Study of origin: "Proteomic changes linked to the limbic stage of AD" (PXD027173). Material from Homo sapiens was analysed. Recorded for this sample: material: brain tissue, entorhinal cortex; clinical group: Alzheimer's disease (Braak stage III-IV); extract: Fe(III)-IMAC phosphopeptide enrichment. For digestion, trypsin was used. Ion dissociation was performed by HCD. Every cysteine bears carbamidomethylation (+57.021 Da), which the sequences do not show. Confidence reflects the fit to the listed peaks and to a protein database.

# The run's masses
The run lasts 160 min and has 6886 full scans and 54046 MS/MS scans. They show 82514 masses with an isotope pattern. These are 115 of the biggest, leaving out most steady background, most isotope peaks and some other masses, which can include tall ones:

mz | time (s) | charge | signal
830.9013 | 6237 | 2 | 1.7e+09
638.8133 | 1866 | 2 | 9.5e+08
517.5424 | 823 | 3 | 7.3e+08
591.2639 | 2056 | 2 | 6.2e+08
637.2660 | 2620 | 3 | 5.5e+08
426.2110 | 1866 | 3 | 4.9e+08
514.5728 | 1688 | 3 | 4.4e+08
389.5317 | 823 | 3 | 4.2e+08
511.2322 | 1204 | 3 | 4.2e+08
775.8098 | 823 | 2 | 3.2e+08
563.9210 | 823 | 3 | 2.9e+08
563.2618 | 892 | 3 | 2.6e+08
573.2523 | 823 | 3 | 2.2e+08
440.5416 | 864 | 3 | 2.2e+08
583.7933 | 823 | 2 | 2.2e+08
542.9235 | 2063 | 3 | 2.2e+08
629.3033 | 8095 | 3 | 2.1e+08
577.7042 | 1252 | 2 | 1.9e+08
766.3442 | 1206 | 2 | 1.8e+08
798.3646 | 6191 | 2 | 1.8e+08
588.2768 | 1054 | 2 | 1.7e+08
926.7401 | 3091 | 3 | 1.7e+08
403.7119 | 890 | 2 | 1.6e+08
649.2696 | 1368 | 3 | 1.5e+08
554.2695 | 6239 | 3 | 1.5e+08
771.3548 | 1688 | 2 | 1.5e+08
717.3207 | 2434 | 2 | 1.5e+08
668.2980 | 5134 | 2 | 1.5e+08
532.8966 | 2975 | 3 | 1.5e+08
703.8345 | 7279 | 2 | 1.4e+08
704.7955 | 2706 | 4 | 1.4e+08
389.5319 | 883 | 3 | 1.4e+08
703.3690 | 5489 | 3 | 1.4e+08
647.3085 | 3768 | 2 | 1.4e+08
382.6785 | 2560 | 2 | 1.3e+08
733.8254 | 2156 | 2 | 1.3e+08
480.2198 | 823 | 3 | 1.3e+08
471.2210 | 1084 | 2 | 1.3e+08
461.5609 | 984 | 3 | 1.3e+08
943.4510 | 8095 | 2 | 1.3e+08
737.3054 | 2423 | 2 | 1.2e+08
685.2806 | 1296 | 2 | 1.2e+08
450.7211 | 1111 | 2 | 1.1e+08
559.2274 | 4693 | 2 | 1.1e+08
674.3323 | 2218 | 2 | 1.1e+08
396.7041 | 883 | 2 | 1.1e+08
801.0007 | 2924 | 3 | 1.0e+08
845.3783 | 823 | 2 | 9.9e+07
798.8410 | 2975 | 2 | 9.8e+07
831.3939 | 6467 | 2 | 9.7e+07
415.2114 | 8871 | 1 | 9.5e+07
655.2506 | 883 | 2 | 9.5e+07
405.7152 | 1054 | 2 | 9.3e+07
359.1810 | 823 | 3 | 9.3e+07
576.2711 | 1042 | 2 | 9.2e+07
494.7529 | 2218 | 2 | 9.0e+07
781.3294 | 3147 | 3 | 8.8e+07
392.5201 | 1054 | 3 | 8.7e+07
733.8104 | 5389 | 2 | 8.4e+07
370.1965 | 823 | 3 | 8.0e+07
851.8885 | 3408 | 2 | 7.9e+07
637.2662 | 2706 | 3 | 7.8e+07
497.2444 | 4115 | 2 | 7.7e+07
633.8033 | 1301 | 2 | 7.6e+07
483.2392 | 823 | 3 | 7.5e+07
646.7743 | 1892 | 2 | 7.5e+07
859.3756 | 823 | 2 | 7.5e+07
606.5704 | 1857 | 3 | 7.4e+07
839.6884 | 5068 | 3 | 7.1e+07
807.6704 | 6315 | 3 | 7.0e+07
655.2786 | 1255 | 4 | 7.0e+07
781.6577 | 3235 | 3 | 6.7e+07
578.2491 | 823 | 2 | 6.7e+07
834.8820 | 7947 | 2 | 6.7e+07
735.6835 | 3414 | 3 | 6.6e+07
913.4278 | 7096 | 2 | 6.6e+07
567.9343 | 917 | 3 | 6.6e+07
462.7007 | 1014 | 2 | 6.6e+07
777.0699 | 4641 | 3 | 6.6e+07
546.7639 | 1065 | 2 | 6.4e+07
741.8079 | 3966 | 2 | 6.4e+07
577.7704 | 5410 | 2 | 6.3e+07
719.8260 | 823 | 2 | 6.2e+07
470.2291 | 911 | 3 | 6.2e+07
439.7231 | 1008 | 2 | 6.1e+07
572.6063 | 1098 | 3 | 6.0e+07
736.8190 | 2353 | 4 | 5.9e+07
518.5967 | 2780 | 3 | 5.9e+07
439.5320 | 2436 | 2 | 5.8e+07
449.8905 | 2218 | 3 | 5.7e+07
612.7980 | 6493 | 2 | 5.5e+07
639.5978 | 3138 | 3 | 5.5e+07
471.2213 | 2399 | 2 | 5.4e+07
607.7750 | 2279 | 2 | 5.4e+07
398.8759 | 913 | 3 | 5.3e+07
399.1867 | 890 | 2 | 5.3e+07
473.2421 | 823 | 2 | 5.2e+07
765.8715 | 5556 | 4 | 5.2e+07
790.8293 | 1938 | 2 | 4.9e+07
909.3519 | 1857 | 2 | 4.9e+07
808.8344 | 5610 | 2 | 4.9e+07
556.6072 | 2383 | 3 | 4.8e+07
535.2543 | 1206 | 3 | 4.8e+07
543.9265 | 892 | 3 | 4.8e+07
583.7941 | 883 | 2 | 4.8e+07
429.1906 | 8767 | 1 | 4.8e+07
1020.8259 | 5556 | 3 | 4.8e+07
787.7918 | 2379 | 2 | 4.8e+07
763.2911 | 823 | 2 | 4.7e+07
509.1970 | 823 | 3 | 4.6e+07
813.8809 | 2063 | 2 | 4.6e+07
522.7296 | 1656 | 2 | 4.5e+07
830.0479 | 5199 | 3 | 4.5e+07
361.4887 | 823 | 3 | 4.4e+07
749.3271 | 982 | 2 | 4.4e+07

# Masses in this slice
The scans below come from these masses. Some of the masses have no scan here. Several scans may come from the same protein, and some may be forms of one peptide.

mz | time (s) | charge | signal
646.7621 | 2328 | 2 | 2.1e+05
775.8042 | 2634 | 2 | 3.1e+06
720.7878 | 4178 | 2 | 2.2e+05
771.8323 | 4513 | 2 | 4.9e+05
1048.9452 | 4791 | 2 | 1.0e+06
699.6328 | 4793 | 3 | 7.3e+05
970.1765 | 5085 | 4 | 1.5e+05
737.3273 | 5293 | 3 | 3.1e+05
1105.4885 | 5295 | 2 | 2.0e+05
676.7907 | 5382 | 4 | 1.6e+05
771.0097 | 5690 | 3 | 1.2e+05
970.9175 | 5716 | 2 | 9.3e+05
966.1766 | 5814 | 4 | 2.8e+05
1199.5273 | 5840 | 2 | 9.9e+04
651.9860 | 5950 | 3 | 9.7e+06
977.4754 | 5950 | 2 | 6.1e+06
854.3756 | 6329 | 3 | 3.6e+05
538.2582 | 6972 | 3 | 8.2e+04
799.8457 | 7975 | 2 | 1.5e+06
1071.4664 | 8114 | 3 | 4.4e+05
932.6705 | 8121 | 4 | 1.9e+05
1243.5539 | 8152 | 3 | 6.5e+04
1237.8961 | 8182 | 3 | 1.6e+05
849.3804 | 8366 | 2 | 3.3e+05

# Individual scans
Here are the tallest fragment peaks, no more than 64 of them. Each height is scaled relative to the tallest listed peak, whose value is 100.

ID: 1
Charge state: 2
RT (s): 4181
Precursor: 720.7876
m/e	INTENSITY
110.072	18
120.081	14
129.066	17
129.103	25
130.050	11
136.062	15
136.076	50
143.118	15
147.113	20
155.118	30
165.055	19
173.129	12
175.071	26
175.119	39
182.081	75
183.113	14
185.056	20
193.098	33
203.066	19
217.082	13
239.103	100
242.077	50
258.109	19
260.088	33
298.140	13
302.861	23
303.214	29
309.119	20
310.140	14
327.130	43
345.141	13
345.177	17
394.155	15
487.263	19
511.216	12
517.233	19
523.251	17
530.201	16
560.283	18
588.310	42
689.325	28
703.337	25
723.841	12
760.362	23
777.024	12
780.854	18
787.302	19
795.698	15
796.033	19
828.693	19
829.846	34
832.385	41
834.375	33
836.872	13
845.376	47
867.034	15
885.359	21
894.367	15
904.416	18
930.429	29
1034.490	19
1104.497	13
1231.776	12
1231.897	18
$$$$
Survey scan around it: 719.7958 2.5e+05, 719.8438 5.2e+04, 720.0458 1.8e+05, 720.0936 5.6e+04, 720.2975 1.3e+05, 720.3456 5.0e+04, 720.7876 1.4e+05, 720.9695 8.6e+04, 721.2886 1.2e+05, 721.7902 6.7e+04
Assigned peaks: 239.103 (y2) | 182.081 (y1) | 136.076 (immonium Y) | 327.130 (b3-H2O) | 832.385 (y8) | 258.109 (internal EAG) | 904.416 (b9-H3PO4) | 523.251 (internal PPAQE) | 530.201 (internal PS[Phospho]PPA) | 310.140 (y3) | 345.141 (b3) | 217.082 (b2) | 1104.497 (b11-H3PO4) | 511.216 (b5-H3PO4)
Suggested sequence: ESQPS[Phospho]PPAQEAGY 0.98

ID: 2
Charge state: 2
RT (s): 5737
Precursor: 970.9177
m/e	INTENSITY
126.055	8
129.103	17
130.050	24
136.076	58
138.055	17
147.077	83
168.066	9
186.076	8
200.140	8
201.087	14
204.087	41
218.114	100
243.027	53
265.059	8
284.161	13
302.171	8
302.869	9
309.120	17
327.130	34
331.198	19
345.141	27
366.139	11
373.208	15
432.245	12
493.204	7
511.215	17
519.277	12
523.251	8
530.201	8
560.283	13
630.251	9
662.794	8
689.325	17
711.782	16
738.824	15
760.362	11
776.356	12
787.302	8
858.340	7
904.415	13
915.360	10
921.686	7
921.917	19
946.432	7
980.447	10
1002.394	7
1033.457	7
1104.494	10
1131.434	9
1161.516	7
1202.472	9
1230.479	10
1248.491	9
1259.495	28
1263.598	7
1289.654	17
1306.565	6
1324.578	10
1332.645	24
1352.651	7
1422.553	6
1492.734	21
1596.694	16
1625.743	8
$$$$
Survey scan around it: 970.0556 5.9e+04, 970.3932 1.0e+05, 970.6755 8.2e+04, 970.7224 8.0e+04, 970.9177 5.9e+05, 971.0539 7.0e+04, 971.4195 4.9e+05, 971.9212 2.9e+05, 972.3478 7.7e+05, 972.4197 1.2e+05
Assigned peaks: 218.114 (y2) | 147.077 (y1) | 136.076 (immonium Y) | 327.130 (b3-H2O) | 1259.495 (b12) | 345.141 (b3) | 130.050 (y1-NH3) | 1332.645 (y13) | 331.198 (y3) | 511.215 (b5-H3PO4) | 1596.694 (y15) | 373.208 (internal STLA) | 201.087 (y2-NH3) | 284.161 (internal STL-H2O) | 904.415 (b9-H3PO4) | 432.245 (y4) | 519.277 (y5) | 776.356 (b8-H3PO4) | 1104.494 (b11-H3PO4) | 1324.578 (b13-H3PO4) | 1202.472 (b11) | 1131.434 (b10) | 302.171 (internal STL) | 530.201 (internal PS[Phospho]PPA) | 523.251 (internal PPAQE) | 265.059 (internal PS[Phospho]) | 1625.743 (b16-H3PO4) | 1161.516 (b12-H3PO4) | 1033.457 (b10-H3PO4) | 1002.394 (b9) | 1422.553 (b13)
Suggested sequence: ESQPS[Phospho]PPAQEAGYSTLAQ 0.95

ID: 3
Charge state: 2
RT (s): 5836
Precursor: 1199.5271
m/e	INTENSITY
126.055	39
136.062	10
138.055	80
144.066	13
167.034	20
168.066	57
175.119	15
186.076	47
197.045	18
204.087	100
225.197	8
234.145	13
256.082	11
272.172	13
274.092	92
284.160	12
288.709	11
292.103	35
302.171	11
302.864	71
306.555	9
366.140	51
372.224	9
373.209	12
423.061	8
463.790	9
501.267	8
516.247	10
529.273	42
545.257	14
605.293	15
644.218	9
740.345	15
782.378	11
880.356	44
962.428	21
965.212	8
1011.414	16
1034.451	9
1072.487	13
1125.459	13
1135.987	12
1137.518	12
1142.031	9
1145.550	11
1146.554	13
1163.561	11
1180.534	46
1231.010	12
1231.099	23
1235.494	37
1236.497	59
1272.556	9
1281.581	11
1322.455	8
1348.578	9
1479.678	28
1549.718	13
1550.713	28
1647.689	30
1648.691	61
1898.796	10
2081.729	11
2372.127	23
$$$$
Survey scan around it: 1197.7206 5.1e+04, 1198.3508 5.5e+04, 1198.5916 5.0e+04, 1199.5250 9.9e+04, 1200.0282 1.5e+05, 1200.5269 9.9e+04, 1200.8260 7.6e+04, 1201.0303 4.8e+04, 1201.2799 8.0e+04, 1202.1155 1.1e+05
Assigned peaks: 880.356 (y7) | 529.273 (y4) | 1235.494 (y10) | 1647.689 (y14) | 175.119 (y1) | 1146.554 (b11-H2O isotope) | 1549.718 (y14-H3PO4) | 284.160 (b3-H2O) | 373.209 (b4) | 1137.518 (y10-H3PO4) | 782.378 (y7-H3PO4) | 1145.550 (b11-H2O) | 1163.561 (b11) | 302.171 (b3) | 1348.578 (y11) | 501.267 (b5)
Suggested sequence: STLAQSYPSDLPEEPSS[Phospho]PQER 0.75; or STLAQSYPSDLPEEPS[Phospho]SPQER 0.15

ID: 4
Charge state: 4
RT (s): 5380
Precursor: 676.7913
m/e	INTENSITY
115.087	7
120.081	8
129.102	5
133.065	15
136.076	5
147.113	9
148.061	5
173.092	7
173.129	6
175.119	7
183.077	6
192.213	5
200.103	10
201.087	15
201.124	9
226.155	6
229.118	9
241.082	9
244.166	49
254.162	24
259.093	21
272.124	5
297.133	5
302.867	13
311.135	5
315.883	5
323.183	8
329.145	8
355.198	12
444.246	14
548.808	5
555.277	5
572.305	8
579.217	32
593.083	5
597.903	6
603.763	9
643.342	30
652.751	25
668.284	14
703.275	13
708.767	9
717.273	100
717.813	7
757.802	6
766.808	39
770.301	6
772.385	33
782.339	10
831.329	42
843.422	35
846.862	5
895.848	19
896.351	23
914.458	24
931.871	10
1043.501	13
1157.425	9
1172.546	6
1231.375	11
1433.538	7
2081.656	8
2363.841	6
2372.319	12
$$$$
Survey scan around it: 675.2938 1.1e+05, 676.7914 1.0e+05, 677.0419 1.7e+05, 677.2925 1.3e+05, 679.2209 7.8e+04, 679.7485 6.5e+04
Assigned peaks: 717.273 (b11 2+) | 244.166 (y2) | 831.329 (b13 2+) | 766.808 (b12 2+) | 843.422 (y8) | 772.385 (y7) | 579.217 (b9 2+) | 643.342 (y6) | 652.751 (b10 2+) | 254.162 (b2) | 914.458 (y9) | 896.351 (b14 2+ isotope) | 259.093 (internal EE) | 895.848 (b14 2+) | 201.087 (internal EA) | 444.246 (y4) | 668.284 (b11-H3PO4 2+) | 1043.501 (y10) | 355.198 (y3-H2O) | 200.103 (internal AQ) | 782.339 (b13-H3PO4 2+) | 603.763 (b10-H3PO4 2+) | 241.082 (internal EE-H2O) | 201.124 (internal EV-CO) | 147.113 (y1) | 229.118 (internal EV) | 1157.425 (b9) | 329.145 (internal EAQ) | 572.305 (y5) | 120.081 (immonium F) | 323.183 (b3-H3PO4) | 1433.538 (b11) | 173.092 (internal EA-CO) | 717.813 (b12-H3PO4 2+) | 226.155 (y2-H2O) | 757.802 (b12-H2O 2+) | 1172.546 (y11) | 183.077 (internal EA-H2O) | 770.301 (b6) | 311.135 (internal EAQ-H2O) | 555.277 (y5-NH3) | 129.102 (y1-H2O) | 846.862 (b14-H3PO4 2+) | 272.124 (internal EAA)
Suggested sequence: RPS[Phospho]PHDEEEFEVEEAAEAQAEPK 0.99

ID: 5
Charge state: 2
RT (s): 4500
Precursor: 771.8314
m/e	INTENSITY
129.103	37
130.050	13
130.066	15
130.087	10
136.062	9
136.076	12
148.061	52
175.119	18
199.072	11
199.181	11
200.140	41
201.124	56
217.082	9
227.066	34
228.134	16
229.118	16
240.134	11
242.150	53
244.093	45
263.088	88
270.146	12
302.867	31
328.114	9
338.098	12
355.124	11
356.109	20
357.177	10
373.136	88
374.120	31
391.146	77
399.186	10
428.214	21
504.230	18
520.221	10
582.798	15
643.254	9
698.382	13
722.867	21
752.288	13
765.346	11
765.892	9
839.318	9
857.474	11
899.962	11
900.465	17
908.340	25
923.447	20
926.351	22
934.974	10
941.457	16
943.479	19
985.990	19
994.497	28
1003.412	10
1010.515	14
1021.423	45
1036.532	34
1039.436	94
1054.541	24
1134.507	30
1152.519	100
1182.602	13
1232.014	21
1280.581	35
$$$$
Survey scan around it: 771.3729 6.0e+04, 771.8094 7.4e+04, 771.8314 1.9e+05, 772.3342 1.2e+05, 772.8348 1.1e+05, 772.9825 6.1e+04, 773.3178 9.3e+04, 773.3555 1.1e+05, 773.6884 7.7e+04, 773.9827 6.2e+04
Assigned peaks: 1152.519 (b10) | 1039.436 (b9) | 263.088 (y2) | 373.136 (y3-H2O) | 391.146 (y3) | 201.124 (internal SL) | 242.150 (internal IQ) | 148.061 (y1) | 1021.423 (b9-H2O) | 244.093 (internal QD) | 1280.581 (b11) | 374.120 (y3-NH3) | 1134.507 (b10-H2O) | 908.340 (b8-H2O) | 1054.541 (b10-H3PO4) | 926.351 (b8) | 428.214 (b4-H3PO4) | 504.230 (y4) | 941.457 (b9-H3PO4) | 752.288 (b6) | 130.050 (y1-H2O) | 1182.602 (b11-H3PO4) | 199.072 (internal ES-H2O) | 240.134 (b2-H2O) | 357.177 (internal IQD) | 520.221 (b9 2+) | 217.082 (internal ES) | 839.318 (b7)
Suggested sequence: KETS[Phospho]PESSLIQDE 0.90; or KET[Phospho]SPESSLIQDE 0.10

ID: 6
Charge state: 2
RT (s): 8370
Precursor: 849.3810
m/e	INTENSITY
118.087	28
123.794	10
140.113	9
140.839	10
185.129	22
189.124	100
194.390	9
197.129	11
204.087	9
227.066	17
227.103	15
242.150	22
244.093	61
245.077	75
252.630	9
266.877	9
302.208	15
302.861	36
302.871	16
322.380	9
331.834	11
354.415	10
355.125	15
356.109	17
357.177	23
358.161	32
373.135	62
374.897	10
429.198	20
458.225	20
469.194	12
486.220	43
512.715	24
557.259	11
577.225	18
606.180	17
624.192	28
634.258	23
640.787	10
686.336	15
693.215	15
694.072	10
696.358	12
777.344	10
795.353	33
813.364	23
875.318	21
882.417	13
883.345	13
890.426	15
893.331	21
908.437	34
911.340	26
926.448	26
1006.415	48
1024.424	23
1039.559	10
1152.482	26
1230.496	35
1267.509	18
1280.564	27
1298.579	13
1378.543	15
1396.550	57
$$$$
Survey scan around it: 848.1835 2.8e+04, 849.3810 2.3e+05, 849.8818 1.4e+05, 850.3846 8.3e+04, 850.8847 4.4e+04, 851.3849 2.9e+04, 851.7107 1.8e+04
Assigned peaks: 189.124 (y2) | 373.135 (internal QDE) | 1396.550 (b12) | 1006.415 (b9-H2O) | 486.220 (internal IQDE) | 358.161 (internal DEI) | 118.087 (y1) | 624.192 (b5) | 926.448 (b9-H3PO4) | 1152.482 (b10) | 911.340 (b8) | 1024.424 (b9) | 357.177 (internal IQD) | 813.364 (b8-H3PO4) | 893.331 (b8-H2O) | 429.198 (internal DEIA) | 1267.509 (b11) | 606.180 (b5-H2O) | 355.125 (internal QDE-H2O) | 1378.543 (b12-H2O) | 693.215 (b6-H2O) | 302.208 (y3) | 1298.579 (b12-H3PO4) | 883.345 (a8)
Suggested sequence: ETS[Phospho]PESSLIQDEIAV 0.85; or ET[Phospho]SPESSLIQDEIAV 0.10

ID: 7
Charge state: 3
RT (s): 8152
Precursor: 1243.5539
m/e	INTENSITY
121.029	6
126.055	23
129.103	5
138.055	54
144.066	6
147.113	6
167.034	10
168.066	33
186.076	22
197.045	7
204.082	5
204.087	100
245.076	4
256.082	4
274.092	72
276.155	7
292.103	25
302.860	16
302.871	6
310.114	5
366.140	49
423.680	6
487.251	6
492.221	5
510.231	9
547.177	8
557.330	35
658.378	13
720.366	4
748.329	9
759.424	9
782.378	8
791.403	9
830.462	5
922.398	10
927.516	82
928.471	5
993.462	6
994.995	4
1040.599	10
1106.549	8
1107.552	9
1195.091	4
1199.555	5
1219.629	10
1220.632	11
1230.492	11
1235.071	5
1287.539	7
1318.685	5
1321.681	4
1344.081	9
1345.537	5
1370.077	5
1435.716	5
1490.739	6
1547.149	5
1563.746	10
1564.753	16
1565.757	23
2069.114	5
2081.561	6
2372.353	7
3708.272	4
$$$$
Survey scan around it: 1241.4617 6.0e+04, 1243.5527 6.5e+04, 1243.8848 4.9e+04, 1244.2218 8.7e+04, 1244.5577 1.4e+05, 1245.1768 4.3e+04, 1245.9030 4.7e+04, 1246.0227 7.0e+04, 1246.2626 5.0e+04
Assigned peaks: 927.516 (y9) | 557.330 (y5) | 292.103 (b3-H2O) | 658.378 (y6) | 1220.632 (b12 isotope) | 1040.599 (y10) | 1219.629 (b12) | 510.231 (b5) | 1107.552 (b11 isotope) | 759.424 (y7) | 791.403 (b8) | 1106.549 (b11) | 276.155 (y2) | 993.462 (b10) | 147.113 (y1) | 1490.739 (y14) | 830.462 (y8) | 129.103 (y1-H2O) | 492.221 (b5-H2O) | 1318.685 (y12) | 310.114 (b3) | 720.366 (b7)
Suggested sequence: GHDLSPLASDILT[Phospho]N[Deamidated]TSGSM[Oxidation]DEGDDYLPATTPALEK 0.40; or GHDLSPLASDILTNTS[Phospho]GSM[Oxidation]DEGDDYLPATTPALEK as its M+1 isotope 0.15; or GHDLSPLASDILT[Phospho]NTSGSM[Oxidation]DEGDDYLPATTPALEK as its M+1 isotope 0.15; or GHDLSPLASDILTNTSGS[Phospho]M[Oxidation]DEGDDYLPATTPALEK as its M+1 isotope 0.10

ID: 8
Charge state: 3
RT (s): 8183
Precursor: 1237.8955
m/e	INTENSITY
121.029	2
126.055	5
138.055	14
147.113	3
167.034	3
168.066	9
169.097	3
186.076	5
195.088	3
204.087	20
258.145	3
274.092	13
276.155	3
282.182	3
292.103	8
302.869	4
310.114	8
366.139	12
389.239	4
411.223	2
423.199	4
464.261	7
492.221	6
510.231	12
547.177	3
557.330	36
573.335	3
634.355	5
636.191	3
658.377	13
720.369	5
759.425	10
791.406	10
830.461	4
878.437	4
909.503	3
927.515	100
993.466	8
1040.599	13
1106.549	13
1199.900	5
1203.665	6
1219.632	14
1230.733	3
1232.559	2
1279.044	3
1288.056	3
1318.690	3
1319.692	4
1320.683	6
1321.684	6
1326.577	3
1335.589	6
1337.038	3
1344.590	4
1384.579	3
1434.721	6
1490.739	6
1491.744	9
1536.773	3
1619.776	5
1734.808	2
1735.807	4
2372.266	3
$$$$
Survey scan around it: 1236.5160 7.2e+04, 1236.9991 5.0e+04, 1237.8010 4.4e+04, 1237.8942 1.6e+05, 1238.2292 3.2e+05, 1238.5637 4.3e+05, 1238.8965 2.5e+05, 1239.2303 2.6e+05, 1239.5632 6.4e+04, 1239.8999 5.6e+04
Assigned peaks: 927.515 (y9) | 557.330 (y5) | 1219.632 (b12) | 1040.599 (y10) | 1106.549 (b11) | 658.377 (y6) | 510.231 (b5) | 791.406 (b8) | 759.425 (y7) | 1491.744 (y14 isotope) | 993.466 (b10) | 310.114 (b3) | 292.103 (b3-H2O) | 464.261 (y9 2+) | 1321.684 (b13 isotope) | 1320.683 (b13) | 1203.665 (y11) | 1434.721 (b14) | 492.221 (b5-H2O) | 1490.739 (y14) | 720.369 (b7) | 1619.776 (y15) | 1319.692 (y12 isotope) | 1735.807 (y16 isotope) | 830.461 (y8) | 423.199 (b4) | 389.239 (y3) | 878.437 (b9) | 276.155 (y2) | 147.113 (y1) | 195.088 (b2) | 1318.690 (y12) | 169.097 (internal PA) | 1384.579 (b26-NH3 2+) | 258.145 (y2-H2O) | 909.503 (y9-H2O) | 282.182 (internal PLA) | 1734.808 (y16) | 411.223 (internal PALE)
Suggested sequence: GHDLSPLASDILTNTS[Phospho]GSMDEGDDYLPATTPALEK 0.45; or GHDLSPLASDILTNTSGS[Phospho]MDEGDDYLPATTPALEK 0.35; or GHDLSPLASDILTNT[Phospho]SGSMDEGDDYLPATTPALEK 0.15

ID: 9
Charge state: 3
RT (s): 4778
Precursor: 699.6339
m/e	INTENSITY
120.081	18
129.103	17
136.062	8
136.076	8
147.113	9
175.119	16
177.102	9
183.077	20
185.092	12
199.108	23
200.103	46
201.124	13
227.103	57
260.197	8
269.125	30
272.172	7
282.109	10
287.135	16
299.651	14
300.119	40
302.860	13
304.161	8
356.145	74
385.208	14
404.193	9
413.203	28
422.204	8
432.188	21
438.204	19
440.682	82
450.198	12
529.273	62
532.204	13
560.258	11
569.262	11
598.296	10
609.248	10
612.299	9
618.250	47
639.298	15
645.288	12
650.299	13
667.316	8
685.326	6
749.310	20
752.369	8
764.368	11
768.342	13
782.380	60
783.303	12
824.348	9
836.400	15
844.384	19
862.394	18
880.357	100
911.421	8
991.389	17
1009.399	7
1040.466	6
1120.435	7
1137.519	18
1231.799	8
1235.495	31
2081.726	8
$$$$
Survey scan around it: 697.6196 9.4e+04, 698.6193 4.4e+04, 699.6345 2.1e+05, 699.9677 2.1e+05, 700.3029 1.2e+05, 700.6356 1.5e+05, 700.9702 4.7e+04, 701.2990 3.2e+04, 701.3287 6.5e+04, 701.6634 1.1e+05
Assigned peaks: 880.357 (y7) | 440.682 (y7 2+) | 356.145 (internal PEE) | 529.273 (y4) | 782.380 (y7-H3PO4) | 227.103 (internal PE) | 618.250 (y10 2+) | 200.103 (b2) | 300.119 (internal PSD) | 1235.495 (y10) | 269.125 (b3-H2O) | 413.203 (internal PSDL) | 199.108 (internal PE-CO) | 432.188 (b4-H2O) | 183.077 (b2-NH3) | 749.310 (b7) | 844.384 (b8-H2O) | 862.394 (b8) | 1137.519 (y10-H3PO4) | 991.389 (y8-H2O) | 287.135 (b3) | 175.119 (y1) | 639.298 (internal PSDLPE) | 299.651 (y5-H3PO4 2+) | 185.092 (internal PS) | 450.198 (b4) | 783.303 (y6) | 569.262 (y10-H3PO4 2+) | 598.296 (y5-H3PO4) | 609.248 (y10-H2O 2+) | 282.109 (internal PSD-H2O) | 824.348 (y14 2+) | 136.076 (immonium Y) | 304.161 (y2) | 911.421 (y8-H3PO4) | 422.204 (a4) | 1120.435 (y9-H2O) | 1009.399 (y8) | 685.326 (y6-H3PO4) | 1040.466 (y9-H3PO4)
Suggested sequence: AQSYPSDLPEEPSS[Phospho]PQER 0.98

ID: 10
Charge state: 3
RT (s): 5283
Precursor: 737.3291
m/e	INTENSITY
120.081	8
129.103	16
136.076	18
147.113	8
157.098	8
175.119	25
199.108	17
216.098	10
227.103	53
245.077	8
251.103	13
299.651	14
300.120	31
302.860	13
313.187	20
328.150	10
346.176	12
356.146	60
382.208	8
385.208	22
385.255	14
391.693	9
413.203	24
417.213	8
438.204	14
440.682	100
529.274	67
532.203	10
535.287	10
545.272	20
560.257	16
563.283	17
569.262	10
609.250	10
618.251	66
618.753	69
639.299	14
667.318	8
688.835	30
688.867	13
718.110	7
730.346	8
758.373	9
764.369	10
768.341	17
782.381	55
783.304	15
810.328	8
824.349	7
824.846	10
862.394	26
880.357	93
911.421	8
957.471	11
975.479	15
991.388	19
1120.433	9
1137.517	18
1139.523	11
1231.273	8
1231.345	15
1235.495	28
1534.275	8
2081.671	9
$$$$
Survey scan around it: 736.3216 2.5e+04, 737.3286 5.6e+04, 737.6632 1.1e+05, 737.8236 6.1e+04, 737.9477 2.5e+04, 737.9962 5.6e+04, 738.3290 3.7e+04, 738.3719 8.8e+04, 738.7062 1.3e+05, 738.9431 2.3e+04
Compared with scan 9, the neutral mass is about 113.09 Da heavier. The peaks in common include scan 9's y1, y4, y6, y7, y7 2+, y10, y10 2+ and y14 2+. Moved by the same mass: scan 9's b2 to 313.187 (b3 here), b4 to 563.283 (b5 here), b7 to 862.394 (b8 here), b8 to 975.479 (b9 here).
Assigned peaks: 440.682 (y7 2+) | 880.357 (y7) | 618.753 (y10 2+ isotope) | 529.274 (y4) | 618.251 (y10 2+) | 356.146 (internal PEE) | 782.381 (y7-H3PO4) | 227.103 (internal PE) | 300.120 (internal PSD) | 1235.495 (y10) | 862.394 (b8) | 175.119 (y1) | 413.203 (internal PSDL) | 545.272 (b5-H2O) | 313.187 (b3) | 991.388 (y8-H2O) | 136.076 (immonium Y) | 1137.517 (y10-H3PO4) | 199.108 (internal PE-CO) | 563.283 (b5) | 975.479 (b9) | 783.304 (y6) | 299.651 (y5-H3PO4 2+) | 639.299 (internal PSDLPE) | 251.103 (internal SY) | 957.471 (b9-H2O) | 216.098 (internal QS) | 569.262 (y10-H3PO4 2+) | 535.287 (a5) | 609.250 (y10-H2O 2+) | 824.846 (y14 2+ isotope) | 391.693 (y7-H3PO4 2+) | 1120.433 (y9-H2O) | 911.421 (y8-H3PO4) | 382.208 (b4-H2O) | 730.346 (b7-NH3) | 824.349 (y14 2+)
Suggested sequence: LAQSYPSDLPEEPSS[Phospho]PQER 0.95

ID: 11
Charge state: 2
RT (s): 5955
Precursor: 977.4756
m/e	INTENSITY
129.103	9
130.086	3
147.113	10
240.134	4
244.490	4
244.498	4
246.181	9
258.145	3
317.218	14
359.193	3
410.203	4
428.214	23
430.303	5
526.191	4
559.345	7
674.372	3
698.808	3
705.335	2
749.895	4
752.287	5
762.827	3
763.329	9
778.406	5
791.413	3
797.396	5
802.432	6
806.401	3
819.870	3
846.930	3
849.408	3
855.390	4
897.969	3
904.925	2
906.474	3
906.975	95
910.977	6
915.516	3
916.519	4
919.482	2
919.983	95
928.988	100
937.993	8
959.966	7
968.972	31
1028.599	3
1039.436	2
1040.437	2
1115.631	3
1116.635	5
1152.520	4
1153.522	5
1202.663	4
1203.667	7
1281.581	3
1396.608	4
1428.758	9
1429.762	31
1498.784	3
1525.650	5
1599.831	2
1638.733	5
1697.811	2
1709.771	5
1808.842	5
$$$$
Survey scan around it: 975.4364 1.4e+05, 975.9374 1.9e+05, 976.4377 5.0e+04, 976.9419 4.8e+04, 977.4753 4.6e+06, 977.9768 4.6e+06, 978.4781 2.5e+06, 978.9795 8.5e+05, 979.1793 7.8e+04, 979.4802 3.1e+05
Compared with scan 5, this peptide measures about 411.29 Da heavier. The peaks in common include scan 5's b6, b9 and b10. Moved by the same mass: that scan's y1 to 559.345 (y5 here), y2 to 674.372 (y6 here), y3 to 802.432 (y7 here), y4 to 915.516 (y8 here).
Assigned peaks: 428.214 (b4-H3PO4) | 317.218 (y3) | 147.113 (y1) | 246.181 (y2) | 1428.758 (y13) | 129.103 (y1-H2O) | 559.345 (y5) | 802.432 (y7) | 430.303 (y4) | 1153.522 (b10 isotope) | 752.287 (b6) | 240.134 (b2-H2O) | 1152.520 (b10) | 1202.663 (y11) | 526.191 (b4) | 916.519 (y8 isotope) | 915.516 (y8) | 359.193 (b3) | 1115.631 (y10) | 762.827 (b13 2+) | 130.086 (y1-NH3) | 258.145 (b2) | 674.372 (y6) | 1028.599 (y9) | 1040.437 (b9 isotope) | 1039.436 (b9)
Suggested sequence: KETS[Phospho]PESSLIQDEIAVK 0.98

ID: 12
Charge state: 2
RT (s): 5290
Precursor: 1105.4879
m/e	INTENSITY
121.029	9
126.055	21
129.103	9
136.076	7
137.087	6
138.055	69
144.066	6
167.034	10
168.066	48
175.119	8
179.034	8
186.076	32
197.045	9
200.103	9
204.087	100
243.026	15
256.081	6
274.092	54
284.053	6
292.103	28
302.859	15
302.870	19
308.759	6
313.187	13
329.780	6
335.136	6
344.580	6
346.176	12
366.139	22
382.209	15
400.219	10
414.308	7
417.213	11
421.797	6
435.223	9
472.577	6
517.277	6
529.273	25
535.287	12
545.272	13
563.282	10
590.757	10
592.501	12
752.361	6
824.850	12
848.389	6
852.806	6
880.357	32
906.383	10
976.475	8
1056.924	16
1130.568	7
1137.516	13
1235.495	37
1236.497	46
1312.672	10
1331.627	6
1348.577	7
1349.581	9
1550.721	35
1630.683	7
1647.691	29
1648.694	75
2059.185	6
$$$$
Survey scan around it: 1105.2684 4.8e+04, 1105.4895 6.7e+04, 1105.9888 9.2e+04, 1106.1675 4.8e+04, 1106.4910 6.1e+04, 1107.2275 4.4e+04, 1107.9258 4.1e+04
The same neutral mass as scan 10, at another charge and at about the same time. Shared peaks include that scan's b3, b5, y1, y4, y7 and y10.
Assigned peaks: 1236.497 (y10 isotope) | 1235.495 (y10) | 880.357 (y7) | 1647.691 (y14) | 529.273 (y4) | 382.209 (b4-H2O) | 313.187 (b3) | 1137.516 (y10-H3PO4) | 545.272 (b5-H2O) | 535.287 (a5) | 400.219 (b4) | 563.282 (b5) | 1349.581 (y11 isotope) | 175.119 (y1) | 136.076 (immonium Y) | 1348.577 (y11)
Suggested sequence: LAQSYPSDLPEEPSS[Phospho]PQER 0.65; or LAQSYPSDLPEEPS[Phospho]SPQER 0.25

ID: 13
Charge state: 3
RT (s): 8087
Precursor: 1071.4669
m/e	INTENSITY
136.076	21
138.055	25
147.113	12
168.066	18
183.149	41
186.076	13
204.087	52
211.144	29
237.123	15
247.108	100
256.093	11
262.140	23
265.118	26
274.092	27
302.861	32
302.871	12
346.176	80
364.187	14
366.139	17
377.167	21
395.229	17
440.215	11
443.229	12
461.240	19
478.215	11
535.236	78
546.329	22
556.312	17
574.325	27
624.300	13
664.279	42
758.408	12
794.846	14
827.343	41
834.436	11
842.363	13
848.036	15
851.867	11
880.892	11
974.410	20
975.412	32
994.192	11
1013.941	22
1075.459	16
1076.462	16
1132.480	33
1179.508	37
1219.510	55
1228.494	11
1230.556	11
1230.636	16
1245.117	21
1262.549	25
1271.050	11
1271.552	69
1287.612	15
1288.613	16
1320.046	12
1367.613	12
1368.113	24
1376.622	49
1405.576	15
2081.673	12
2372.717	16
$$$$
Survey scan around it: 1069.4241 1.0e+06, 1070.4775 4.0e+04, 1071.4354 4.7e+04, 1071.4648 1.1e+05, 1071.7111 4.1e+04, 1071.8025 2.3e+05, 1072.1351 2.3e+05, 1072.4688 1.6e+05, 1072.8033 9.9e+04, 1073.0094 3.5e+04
Assigned peaks: 247.108 (b2-H2O) | 346.176 (b3-H2O) | 535.236 (y5) | 1219.510 (y11) | 664.279 (y6) | 827.343 (y7) | 183.149 (internal PL-CO) | 1132.480 (y10) | 211.144 (internal PL) | 574.325 (b5) | 265.118 (b2) | 262.140 (y2) | 546.329 (a5) | 377.167 (y3) | 136.076 (immonium Y) | 974.410 (y8) | 461.240 (b4) | 395.229 (internal PLPS) | 556.312 (b5-H2O) | 1076.462 (y9 isotope) | 1075.459 (y9) | 1405.576 (y13) | 237.123 (a2) | 364.187 (b3) | 624.300 (internal PSPVQD) | 1320.046 (y24 2+) | 443.229 (b4-H2O) | 147.113 (y1) | 758.408 (b7) | 478.215 (y4) | 440.215 (internal PVQD) | 1271.050 (y24-H3PO4 2+)
Suggested sequence: YTVPLPSPVQDSENLS[Phospho]GESGTFYEGTDDK 0.85; or YTVPLPSPVQDS[Phospho]ENLSGESGTFYEGTDDK 0.10

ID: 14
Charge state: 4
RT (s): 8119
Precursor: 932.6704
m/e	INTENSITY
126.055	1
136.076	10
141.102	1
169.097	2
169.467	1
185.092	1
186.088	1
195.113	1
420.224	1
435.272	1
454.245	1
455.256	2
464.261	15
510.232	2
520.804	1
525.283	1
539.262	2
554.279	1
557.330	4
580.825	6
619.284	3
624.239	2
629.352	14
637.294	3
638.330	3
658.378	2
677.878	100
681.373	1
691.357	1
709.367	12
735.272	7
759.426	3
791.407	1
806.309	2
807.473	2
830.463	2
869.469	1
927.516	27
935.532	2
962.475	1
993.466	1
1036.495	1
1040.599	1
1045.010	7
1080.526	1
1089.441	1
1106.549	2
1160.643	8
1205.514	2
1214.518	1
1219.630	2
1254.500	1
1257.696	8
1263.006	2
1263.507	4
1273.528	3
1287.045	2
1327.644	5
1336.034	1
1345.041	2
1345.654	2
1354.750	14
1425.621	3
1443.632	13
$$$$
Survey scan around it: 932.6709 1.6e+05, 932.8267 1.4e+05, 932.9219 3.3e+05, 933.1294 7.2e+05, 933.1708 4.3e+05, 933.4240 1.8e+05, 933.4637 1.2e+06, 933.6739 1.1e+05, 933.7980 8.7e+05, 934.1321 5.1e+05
Assigned peaks: 927.516 (y9) | 464.261 (y9 2+) | 136.076 (immonium Y) | 1263.507 (b24 2+ isotope) | 557.330 (y5) | 759.426 (y7) | 1425.621 (y26 2+) | 1106.549 (b11) | 830.463 (y8) | 455.256 (y9-H2O 2+) | 510.232 (b5) | 1219.630 (b12) | 1263.006 (b24 2+) | 658.378 (y6) | 520.804 (y10 2+) | 1254.500 (b24-NH3 2+) | 993.466 (b10) | 791.407 (b8) | 1336.034 (b25-NH3 2+) | 1040.599 (y10)
Suggested sequence: GHDLSPLASDILTNTS[Phospho]GSM[Oxidation]DEGDDYLPATTPALEK 0.25; or GHDLSPLASDILTNTSGS[Phospho]M[Oxidation]DEGDDYLPATTPALEK 0.25; or GHDLSPLASDILTNT[Phospho]SGSM[Oxidation]DEGDDYLPATTPALEK 0.15; or GHDLSPLASDILT[Phospho]NTSGSM[Oxidation]DEGDDYLPATTPALEK 0.15

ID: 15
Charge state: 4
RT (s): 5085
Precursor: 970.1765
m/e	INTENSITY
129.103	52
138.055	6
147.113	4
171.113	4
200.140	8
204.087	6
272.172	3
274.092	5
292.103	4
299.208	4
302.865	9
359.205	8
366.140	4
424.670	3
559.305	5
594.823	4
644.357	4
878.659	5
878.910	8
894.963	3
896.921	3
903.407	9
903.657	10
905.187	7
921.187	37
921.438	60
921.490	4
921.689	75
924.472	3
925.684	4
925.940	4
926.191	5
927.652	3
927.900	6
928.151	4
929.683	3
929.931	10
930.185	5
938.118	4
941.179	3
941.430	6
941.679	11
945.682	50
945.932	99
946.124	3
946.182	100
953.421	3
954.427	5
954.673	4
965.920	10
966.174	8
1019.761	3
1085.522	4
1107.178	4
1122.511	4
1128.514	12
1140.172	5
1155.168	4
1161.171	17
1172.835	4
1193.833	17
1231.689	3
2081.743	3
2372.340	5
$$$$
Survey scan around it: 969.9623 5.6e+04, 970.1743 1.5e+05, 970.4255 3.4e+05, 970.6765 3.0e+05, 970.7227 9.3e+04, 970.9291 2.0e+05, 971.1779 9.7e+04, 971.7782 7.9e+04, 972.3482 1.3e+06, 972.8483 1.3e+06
Assigned peaks: 946.182 (precursor-H3PO4 4+ 2nd isotope) | 945.932 (precursor-H3PO4 4+ isotope) | 129.103 (y1-H2O) | 945.682 (precursor-H3PO4 4+) | 1193.833 (y30 3+) | 965.920 (precursor-NH3 4+) | 966.174 (precursor-NH3 4+ isotope) | 927.900 (y31 4+ isotope) | 559.305 (b10 2+) | 928.151 (y31 4+ 2nd isotope) | 644.357 (b12 2+) | 299.208 (b3) | 171.113 (b2) | 594.823 (b11 2+) | 147.113 (y1) | 924.472 (y8) | 927.652 (y31 4+) | 894.963 (b16 2+)
Suggested sequence: VAKPDLVHQEAVDKEESYES[Phospho]S[Phospho]GEHESLTM[Oxidation]ESLK 0.10; or VAKPDLVHQEAVDKEES[Phospho]YES[Phospho]SGEHESLTM[Oxidation]ESLK 0.10; or VAKPDLVHQEAVDKEES[Phospho]YESS[Phospho]GEHESLTM[Oxidation]ESLK 0.10; or VAKPDLVHQEAVDKEESYESSGEHES[Phospho]LTM[Oxidation]ES[Phospho]LK 0.05

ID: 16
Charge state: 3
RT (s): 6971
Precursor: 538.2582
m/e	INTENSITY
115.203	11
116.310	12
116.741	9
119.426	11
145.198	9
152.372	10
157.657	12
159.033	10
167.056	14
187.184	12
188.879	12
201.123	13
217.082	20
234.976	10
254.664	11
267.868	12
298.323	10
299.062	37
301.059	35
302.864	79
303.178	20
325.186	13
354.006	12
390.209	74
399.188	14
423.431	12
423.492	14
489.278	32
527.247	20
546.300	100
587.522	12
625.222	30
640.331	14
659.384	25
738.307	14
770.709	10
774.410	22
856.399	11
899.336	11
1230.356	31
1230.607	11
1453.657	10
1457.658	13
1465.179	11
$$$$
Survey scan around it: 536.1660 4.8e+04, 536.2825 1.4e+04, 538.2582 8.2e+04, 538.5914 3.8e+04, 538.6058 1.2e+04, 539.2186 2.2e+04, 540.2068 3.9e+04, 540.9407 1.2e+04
Assigned peaks: 546.300 (y6) | 390.209 (y4) | 489.278 (y5) | 625.222 (b5) | 659.384 (y7) | 774.410 (y8) | 303.178 (y3) | 527.247 (b5-H3PO4) | 217.082 (internal DT) | 640.331 (b6-H3PO4) | 399.188 (b4-H3PO4) | 738.307 (b6) | 856.399 (b8-H3PO4)
Suggested sequence: S[Phospho]DTLQITDLGVSGAR 0.80; or SDT[Phospho]LQITDLGVSGAR 0.20

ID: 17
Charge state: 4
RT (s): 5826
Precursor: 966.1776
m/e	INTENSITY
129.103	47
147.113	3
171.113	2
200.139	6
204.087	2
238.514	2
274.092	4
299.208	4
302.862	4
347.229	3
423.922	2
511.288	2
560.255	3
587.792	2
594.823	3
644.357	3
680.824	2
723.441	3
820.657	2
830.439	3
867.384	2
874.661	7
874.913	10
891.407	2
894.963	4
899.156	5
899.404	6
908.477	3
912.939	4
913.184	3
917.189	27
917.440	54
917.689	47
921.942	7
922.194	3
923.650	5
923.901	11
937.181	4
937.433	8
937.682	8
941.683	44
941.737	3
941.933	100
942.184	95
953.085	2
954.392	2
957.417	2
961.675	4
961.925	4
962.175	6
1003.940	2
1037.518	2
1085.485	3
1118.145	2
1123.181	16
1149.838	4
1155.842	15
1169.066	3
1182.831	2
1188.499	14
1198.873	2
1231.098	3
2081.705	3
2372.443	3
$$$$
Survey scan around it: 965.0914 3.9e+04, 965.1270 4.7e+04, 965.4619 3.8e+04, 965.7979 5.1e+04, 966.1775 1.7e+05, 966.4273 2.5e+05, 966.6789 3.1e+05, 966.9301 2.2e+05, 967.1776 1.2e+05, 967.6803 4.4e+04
Assigned peaks: 941.933 (precursor-H3PO4 4+ isotope) | 942.184 (precursor-H3PO4 4+ 2nd isotope) | 129.103 (y1-H2O) | 941.683 (precursor-H3PO4 4+) | 1188.499 (y30 3+) | 923.901 (y31 4+ isotope) | 962.175 (precursor-NH3 4+ isotope) | 923.650 (y31 4+) | 961.925 (precursor-NH3 4+) | 299.208 (b3) | 961.675 (precursor-H2O 4+) | 894.963 (b16 2+) | 347.229 (y3) | 830.439 (b15 2+) | 147.113 (y1) | 908.477 (y8) | 594.823 (b11 2+) | 723.441 (b7) | 644.357 (b12 2+) | 820.657 (y20 3+) | 680.824 (y12 2+) | 1037.518 (y9) | 171.113 (b2) | 587.792 (y10 2+) | 511.288 (b5)
Suggested sequence: VAKPDLVHQEAVDKEESYES[Phospho]S[Phospho]GEHESLTMESLK 0.20; or VAKPDLVHQEAVDKEES[Phospho]YES[Phospho]SGEHESLTMESLK 0.20; or VAKPDLVHQEAVDKEES[Phospho]YESS[Phospho]GEHESLTMESLK 0.20; or VAKPDLVHQEAVDKEESY[Phospho]ES[Phospho]SGEHESLTMESLK 0.10

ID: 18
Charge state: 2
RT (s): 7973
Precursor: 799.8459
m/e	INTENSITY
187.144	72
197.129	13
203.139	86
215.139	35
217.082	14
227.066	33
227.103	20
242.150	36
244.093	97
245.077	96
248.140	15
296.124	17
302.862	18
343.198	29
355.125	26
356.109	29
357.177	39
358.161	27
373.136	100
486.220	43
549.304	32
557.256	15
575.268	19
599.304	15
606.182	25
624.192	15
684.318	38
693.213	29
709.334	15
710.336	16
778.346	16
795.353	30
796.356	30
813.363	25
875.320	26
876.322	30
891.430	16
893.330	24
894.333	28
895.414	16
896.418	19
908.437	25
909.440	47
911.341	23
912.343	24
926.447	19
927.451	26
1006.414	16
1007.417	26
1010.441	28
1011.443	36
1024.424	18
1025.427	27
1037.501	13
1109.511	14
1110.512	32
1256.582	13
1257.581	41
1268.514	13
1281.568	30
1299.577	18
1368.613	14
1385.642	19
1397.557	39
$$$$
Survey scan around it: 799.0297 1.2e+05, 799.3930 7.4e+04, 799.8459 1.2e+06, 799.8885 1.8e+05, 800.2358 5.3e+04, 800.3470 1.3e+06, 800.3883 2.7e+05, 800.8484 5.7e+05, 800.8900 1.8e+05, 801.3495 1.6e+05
Against scan 6, the neutral mass is about 99.07 Da lighter. The peaks in common include scan 6's b5, b8 and b9. Shifted by that mass: scan 6's y3 to 203.139 (y2 here).
Assigned peaks: 203.139 (y2) | 693.213 (b6-H2O) | 813.363 (b8-H3PO4) | 606.182 (b5-H2O) | 893.330 (b8-H2O) | 912.343 (b8 isotope) | 911.341 (b8) | 575.268 (y5) | 926.447 (b9-H3PO4) | 1024.424 (b9) | 1006.414 (b9-H2O) | 624.192 (b5) | 557.256 (y5-H2O)
Suggested sequence: ETS[Phospho]PESSLIQDEIA 0.75; or ET[Phospho]SPESSLIQDEIA 0.10

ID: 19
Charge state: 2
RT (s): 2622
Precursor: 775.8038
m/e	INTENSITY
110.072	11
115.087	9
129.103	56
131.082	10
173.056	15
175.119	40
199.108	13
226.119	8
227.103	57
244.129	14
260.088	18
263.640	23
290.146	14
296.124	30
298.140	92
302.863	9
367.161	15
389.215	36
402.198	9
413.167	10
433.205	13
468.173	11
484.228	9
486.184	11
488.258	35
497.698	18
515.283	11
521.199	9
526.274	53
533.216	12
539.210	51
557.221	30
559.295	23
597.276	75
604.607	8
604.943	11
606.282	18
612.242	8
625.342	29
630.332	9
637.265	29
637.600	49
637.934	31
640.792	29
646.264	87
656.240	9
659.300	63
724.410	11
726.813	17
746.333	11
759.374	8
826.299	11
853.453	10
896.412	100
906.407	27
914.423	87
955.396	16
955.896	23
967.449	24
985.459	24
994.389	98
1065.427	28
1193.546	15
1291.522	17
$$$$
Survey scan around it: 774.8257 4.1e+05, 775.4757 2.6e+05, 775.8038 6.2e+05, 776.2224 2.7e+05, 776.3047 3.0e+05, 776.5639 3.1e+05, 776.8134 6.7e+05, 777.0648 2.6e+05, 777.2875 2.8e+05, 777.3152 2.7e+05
Assigned peaks: 896.412 (y8-H3PO4) | 994.389 (y8) | 298.140 (internal PEA) | 646.264 (y11 2+) | 597.276 (y11-H3PO4 2+) | 659.300 (y5) | 227.103 (internal PE) | 539.210 (b6-H2O) | 557.221 (b6) | 637.265 (y11-H2O 2+) | 640.792 (y12-H3PO4 2+) | 1065.427 (y9) | 967.449 (y9-H3PO4) | 497.698 (y8 2+) | 260.088 (b3) | 726.813 (precursor-H3PO4 2+) | 1291.522 (y11) | 1193.546 (y11-H3PO4) | 173.056 (b2) | 433.205 (y3) | 199.108 (internal PE-CO) | 533.216 (y9 2+) | 486.184 (b5) | 468.173 (b5-H2O) | 826.299 (y6) | 484.228 (y9-H3PO4 2+)
Suggested sequence: DGSPEAPAS[Phospho]PEREE 0.99

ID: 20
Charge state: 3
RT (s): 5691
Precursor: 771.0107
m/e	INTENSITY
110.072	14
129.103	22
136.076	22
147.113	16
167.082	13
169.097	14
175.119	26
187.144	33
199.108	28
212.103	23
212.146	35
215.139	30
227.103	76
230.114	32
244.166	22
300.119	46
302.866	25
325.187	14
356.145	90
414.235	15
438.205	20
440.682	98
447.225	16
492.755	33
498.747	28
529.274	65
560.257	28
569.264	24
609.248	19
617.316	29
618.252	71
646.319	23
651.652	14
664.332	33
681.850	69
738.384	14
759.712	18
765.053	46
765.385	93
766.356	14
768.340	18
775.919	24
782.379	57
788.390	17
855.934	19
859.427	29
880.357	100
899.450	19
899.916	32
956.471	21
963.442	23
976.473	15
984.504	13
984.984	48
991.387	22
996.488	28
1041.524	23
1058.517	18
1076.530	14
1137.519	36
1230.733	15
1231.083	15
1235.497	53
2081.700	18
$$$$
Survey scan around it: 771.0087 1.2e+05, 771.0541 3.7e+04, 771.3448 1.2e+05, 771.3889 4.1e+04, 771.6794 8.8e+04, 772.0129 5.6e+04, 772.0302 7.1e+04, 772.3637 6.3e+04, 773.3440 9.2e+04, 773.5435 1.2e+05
Against scan 10, this peptide measures about 101.04 Da heavier. Recurring here: scan 10's y1, y4, y7, y7 2+, y10 and y10 2+. Shifted by that mass: that scan's b3 to 414.235 (b4 here), b5 to 664.332 (b6 here), b8 to 963.442 (b9 here), b9 to 1076.530 (b10 here).
Assigned peaks: 880.357 (y7) | 440.682 (y7 2+) | 356.145 (internal PEE) | 618.252 (y10 2+) | 529.274 (y4) | 782.379 (y7-H3PO4) | 1235.497 (y10) | 300.119 (internal PSD) | 1137.519 (y10-H3PO4) | 187.144 (a2) | 664.332 (b6) | 215.139 (b2) | 175.119 (y1) | 569.264 (y10-H3PO4 2+) | 646.319 (b6-H2O) | 963.442 (b9) | 991.387 (y8-H2O) | 136.076 (immonium Y) | 609.248 (y10-H2O 2+) | 1058.517 (b10-H2O) | 414.235 (b4) | 1076.530 (b10)
Suggested sequence: TLAQSYPSDLPEEPSS[Phospho]PQER 0.75; or TLAQSYPSDLPEEPS[Phospho]SPQER 0.15

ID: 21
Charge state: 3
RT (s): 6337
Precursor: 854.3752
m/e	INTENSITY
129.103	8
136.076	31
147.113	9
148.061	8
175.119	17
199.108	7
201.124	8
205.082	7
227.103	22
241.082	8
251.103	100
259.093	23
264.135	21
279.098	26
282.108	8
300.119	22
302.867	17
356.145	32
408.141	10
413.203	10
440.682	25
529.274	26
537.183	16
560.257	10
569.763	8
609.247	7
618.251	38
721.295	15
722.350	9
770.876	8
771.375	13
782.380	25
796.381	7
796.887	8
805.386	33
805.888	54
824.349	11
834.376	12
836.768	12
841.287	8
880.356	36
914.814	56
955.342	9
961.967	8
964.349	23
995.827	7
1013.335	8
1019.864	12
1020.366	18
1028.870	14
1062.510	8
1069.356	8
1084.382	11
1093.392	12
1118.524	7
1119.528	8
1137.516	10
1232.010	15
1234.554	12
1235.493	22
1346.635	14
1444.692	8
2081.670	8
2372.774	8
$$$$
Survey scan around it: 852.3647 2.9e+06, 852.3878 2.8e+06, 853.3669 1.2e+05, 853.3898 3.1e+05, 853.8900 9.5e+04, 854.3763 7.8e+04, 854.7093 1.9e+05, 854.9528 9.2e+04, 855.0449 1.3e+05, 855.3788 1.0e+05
Compared with scan 10, the neutral mass is about 351.14 Da heavier. Shared peaks include scan 10's y1, y4, y7, y7 2+, y10, y10 2+ and y14 2+.
Assigned peaks: 251.103 (b2) | 618.251 (y10 2+) | 880.356 (y7) | 356.145 (internal PEE) | 136.076 (immonium Y) | 529.274 (y4) | 782.380 (y7-H3PO4) | 440.682 (y7 2+) | 300.119 (internal PSD) | 1235.493 (y10) | 175.119 (y1) | 824.349 (y14 2+) | 1137.516 (y10-H3PO4) | 413.203 (internal PSDL) | 282.108 (internal PSD-H2O) | 609.247 (y10-H2O 2+)
Suggested sequence: YSTLAQSYPSDLPEEPSS[Phospho]PQER 0.75; or YSTLAQSYPSDLPEEPS[Phospho]SPQER 0.15

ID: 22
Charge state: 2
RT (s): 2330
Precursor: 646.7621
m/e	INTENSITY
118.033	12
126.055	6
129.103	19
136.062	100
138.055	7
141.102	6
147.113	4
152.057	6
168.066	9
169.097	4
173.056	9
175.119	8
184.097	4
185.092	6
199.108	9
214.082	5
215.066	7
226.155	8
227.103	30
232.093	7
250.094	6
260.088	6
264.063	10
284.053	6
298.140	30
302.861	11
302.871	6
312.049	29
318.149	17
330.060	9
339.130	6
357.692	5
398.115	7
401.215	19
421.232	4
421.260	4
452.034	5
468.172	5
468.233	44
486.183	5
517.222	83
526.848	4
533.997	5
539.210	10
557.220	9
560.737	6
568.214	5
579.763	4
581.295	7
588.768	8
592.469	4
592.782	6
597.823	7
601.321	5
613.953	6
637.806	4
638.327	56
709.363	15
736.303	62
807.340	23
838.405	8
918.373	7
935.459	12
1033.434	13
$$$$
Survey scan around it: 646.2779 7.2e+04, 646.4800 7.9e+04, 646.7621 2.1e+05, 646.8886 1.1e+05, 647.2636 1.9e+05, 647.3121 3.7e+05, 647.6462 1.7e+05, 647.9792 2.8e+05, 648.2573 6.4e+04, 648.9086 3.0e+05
Against scan 19, this peptide measures about 258.08 Da lighter. The peaks in common include scan 19's b2, b3, b5 and b6. Shifted by that mass: scan 19's y3 to 175.119 (y1 here), y5 to 401.215 (y3 here), y6 to 568.214 (y4 here), y8 to 736.303 (y6 here), y9 to 807.340 (y7 here).
Assigned peaks: 517.222 (y9 2+) | 736.303 (y6) | 638.327 (y6-H3PO4) | 468.233 (y9-H3PO4 2+) | 227.103 (internal PE) | 298.140 (internal PEA) | 807.340 (y7) | 401.215 (y3) | 709.363 (y7-H3PO4) | 1033.434 (y9) | 935.459 (y9-H3PO4) | 539.210 (b6-H2O) | 199.108 (internal PE-CO) | 173.056 (b2) | 557.220 (b6) | 838.405 (y8-H3PO4) | 175.119 (y1) | 918.373 (y8-H2O) | 232.093 (a3) | 260.088 (b3) | 141.102 (internal AP-CO) | 560.737 (y10 2+) | 185.092 (internal SP) | 339.130 (b4-H2O) | 486.183 (b5) | 468.172 (b5-H2O) | 568.214 (y4) | 169.097 (internal AP)
Suggested sequence: DGSPEAPAS[Phospho]PER 0.99

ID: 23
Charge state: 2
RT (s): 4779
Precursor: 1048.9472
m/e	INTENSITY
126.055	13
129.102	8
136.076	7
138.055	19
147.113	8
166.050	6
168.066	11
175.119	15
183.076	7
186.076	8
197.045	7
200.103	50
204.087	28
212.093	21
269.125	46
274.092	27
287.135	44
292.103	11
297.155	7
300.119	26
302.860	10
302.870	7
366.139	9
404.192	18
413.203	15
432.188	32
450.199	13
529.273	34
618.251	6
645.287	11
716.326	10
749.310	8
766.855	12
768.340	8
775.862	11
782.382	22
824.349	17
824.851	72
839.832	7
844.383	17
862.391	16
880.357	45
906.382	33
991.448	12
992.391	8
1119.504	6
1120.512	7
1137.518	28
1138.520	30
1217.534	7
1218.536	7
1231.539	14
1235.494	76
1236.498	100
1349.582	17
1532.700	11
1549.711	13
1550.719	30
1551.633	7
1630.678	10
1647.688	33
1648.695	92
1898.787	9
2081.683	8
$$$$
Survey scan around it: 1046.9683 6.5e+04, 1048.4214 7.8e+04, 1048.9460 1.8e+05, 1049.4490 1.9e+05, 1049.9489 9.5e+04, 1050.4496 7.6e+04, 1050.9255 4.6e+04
Same neutral mass as scan 9, at another charge and at about the same time. Shared peaks include that scan's b7, b8, y1, y4, y7, y10, y10 2+ and y14 2+.
Assigned peaks: 1236.498 (y10 isotope) | 1235.494 (y10) | 200.103 (b2) | 269.125 (b3-H2O) | 880.357 (y7) | 287.135 (b3) | 529.273 (y4) | 1647.688 (y14) | 432.188 (b4-H2O) | 1138.520 (y10-H3PO4 isotope) | 1137.518 (y10-H3PO4) | 300.119 (internal PSD) | 782.382 (y7-H3PO4) | 824.349 (y14 2+) | 844.383 (b8-H2O) | 862.391 (b8) | 413.203 (internal PSDL) | 175.119 (y1) | 1549.711 (y14-H3PO4) | 450.199 (b4) | 1630.678 (y14-NH3) | 749.310 (b7) | 1218.536 (b11 isotope) | 136.076 (immonium Y) | 183.076 (b2-NH3) | 1217.534 (b11) | 618.251 (y10 2+)
Suggested sequence: AQSYPSDLPEEPSS[Phospho]PQER 0.75; or AQSYPSDLPEEPS[Phospho]SPQER 0.15

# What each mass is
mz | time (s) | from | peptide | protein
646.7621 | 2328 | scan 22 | DGSPEAPAS[Phospho]PER | MAP2
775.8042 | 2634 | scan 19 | DGSPEAPAS[Phospho]PEREE | MAP2
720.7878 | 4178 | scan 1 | ESQPS[Phospho]PPAQEAGY | MAP2
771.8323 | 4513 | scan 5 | KETS[Phospho]PESSLIQDE (site uncertain) | MAP2
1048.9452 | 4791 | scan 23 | AQSYPSDLPEEPSS[Phospho]PQER (site uncertain) | MAP2
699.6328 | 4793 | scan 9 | AQSYPSDLPEEPSS[Phospho]PQER | MAP2
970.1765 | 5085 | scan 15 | VAKPDLVHQEAVDKEESYES[Phospho]S[Phospho]GEHESLTM[Oxidation]ESLK (only a guess) | MAP2, if the peptide is right
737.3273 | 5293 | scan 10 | LAQSYPSDLPEEPSS[Phospho]PQER | MAP2
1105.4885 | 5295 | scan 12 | LAQSYPSDLPEEPSS[Phospho]PQER (site uncertain) | MAP2
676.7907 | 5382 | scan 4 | RPS[Phospho]PHDEEEFEVEEAAEAQAEPK | MAP2
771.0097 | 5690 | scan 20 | TLAQSYPSDLPEEPSS[Phospho]PQER (site uncertain) | MAP2
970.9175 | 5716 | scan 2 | ESQPS[Phospho]PPAQEAGYSTLAQ | MAP2
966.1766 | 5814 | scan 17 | VAKPDLVHQEAVDKEESYES[Phospho]S[Phospho]GEHESLTMESLK (only a guess) | MAP2, if the peptide is right
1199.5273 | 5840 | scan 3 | STLAQSYPSDLPEEPSS[Phospho]PQER (site uncertain) | MAP2
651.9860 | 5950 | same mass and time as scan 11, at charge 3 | KETS[Phospho]PESSLIQDEIAVK | MAP2
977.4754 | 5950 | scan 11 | KETS[Phospho]PESSLIQDEIAVK | MAP2
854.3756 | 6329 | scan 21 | YSTLAQSYPSDLPEEPSS[Phospho]PQER (site uncertain) | MAP2
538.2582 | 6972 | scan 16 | S[Phospho]DTLQITDLGVSGAR (site uncertain) | MAP2
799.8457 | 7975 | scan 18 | ETS[Phospho]PESSLIQDEIA (site uncertain) | MAP2
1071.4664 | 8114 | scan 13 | YTVPLPSPVQDSENLS[Phospho]GESGTFYEGTDDK (site uncertain) | MAP2
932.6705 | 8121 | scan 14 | GHDLSPLASDILTNTS[Phospho]GSM[Oxidation]DEGDDYLPATTPALEK (only a guess) | MAP2, if the peptide is right
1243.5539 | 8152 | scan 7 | GHDLSPLASDILT[Phospho]N[Deamidated]TSGSM[Oxidation]DEGDDYLPATTPALEK (only a guess) | MAP2, if the peptide is right
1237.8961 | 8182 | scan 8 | GHDLSPLASDILTNTS[Phospho]GSMDEGDDYLPATTPALEK (site uncertain) | MAP2
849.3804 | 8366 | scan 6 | ETS[Phospho]PESSLIQDEIAV (site uncertain) | MAP2

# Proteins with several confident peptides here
- Scans 1, 2, 3, 4, 5, 6, 8, 9, 10, 11, 12, 13, 16, 18, 19, 20, 21, 22 and 23: 17 peptides of Microtubule-associated protein 2 (MAP2, P11137). These scans cover residues 625-658, 721-755, 875-903, 1152-1168, 1252-1266 and 1322-1358 of its 1827 residues. Scans 7, 14, 15 and 17 may belong here too.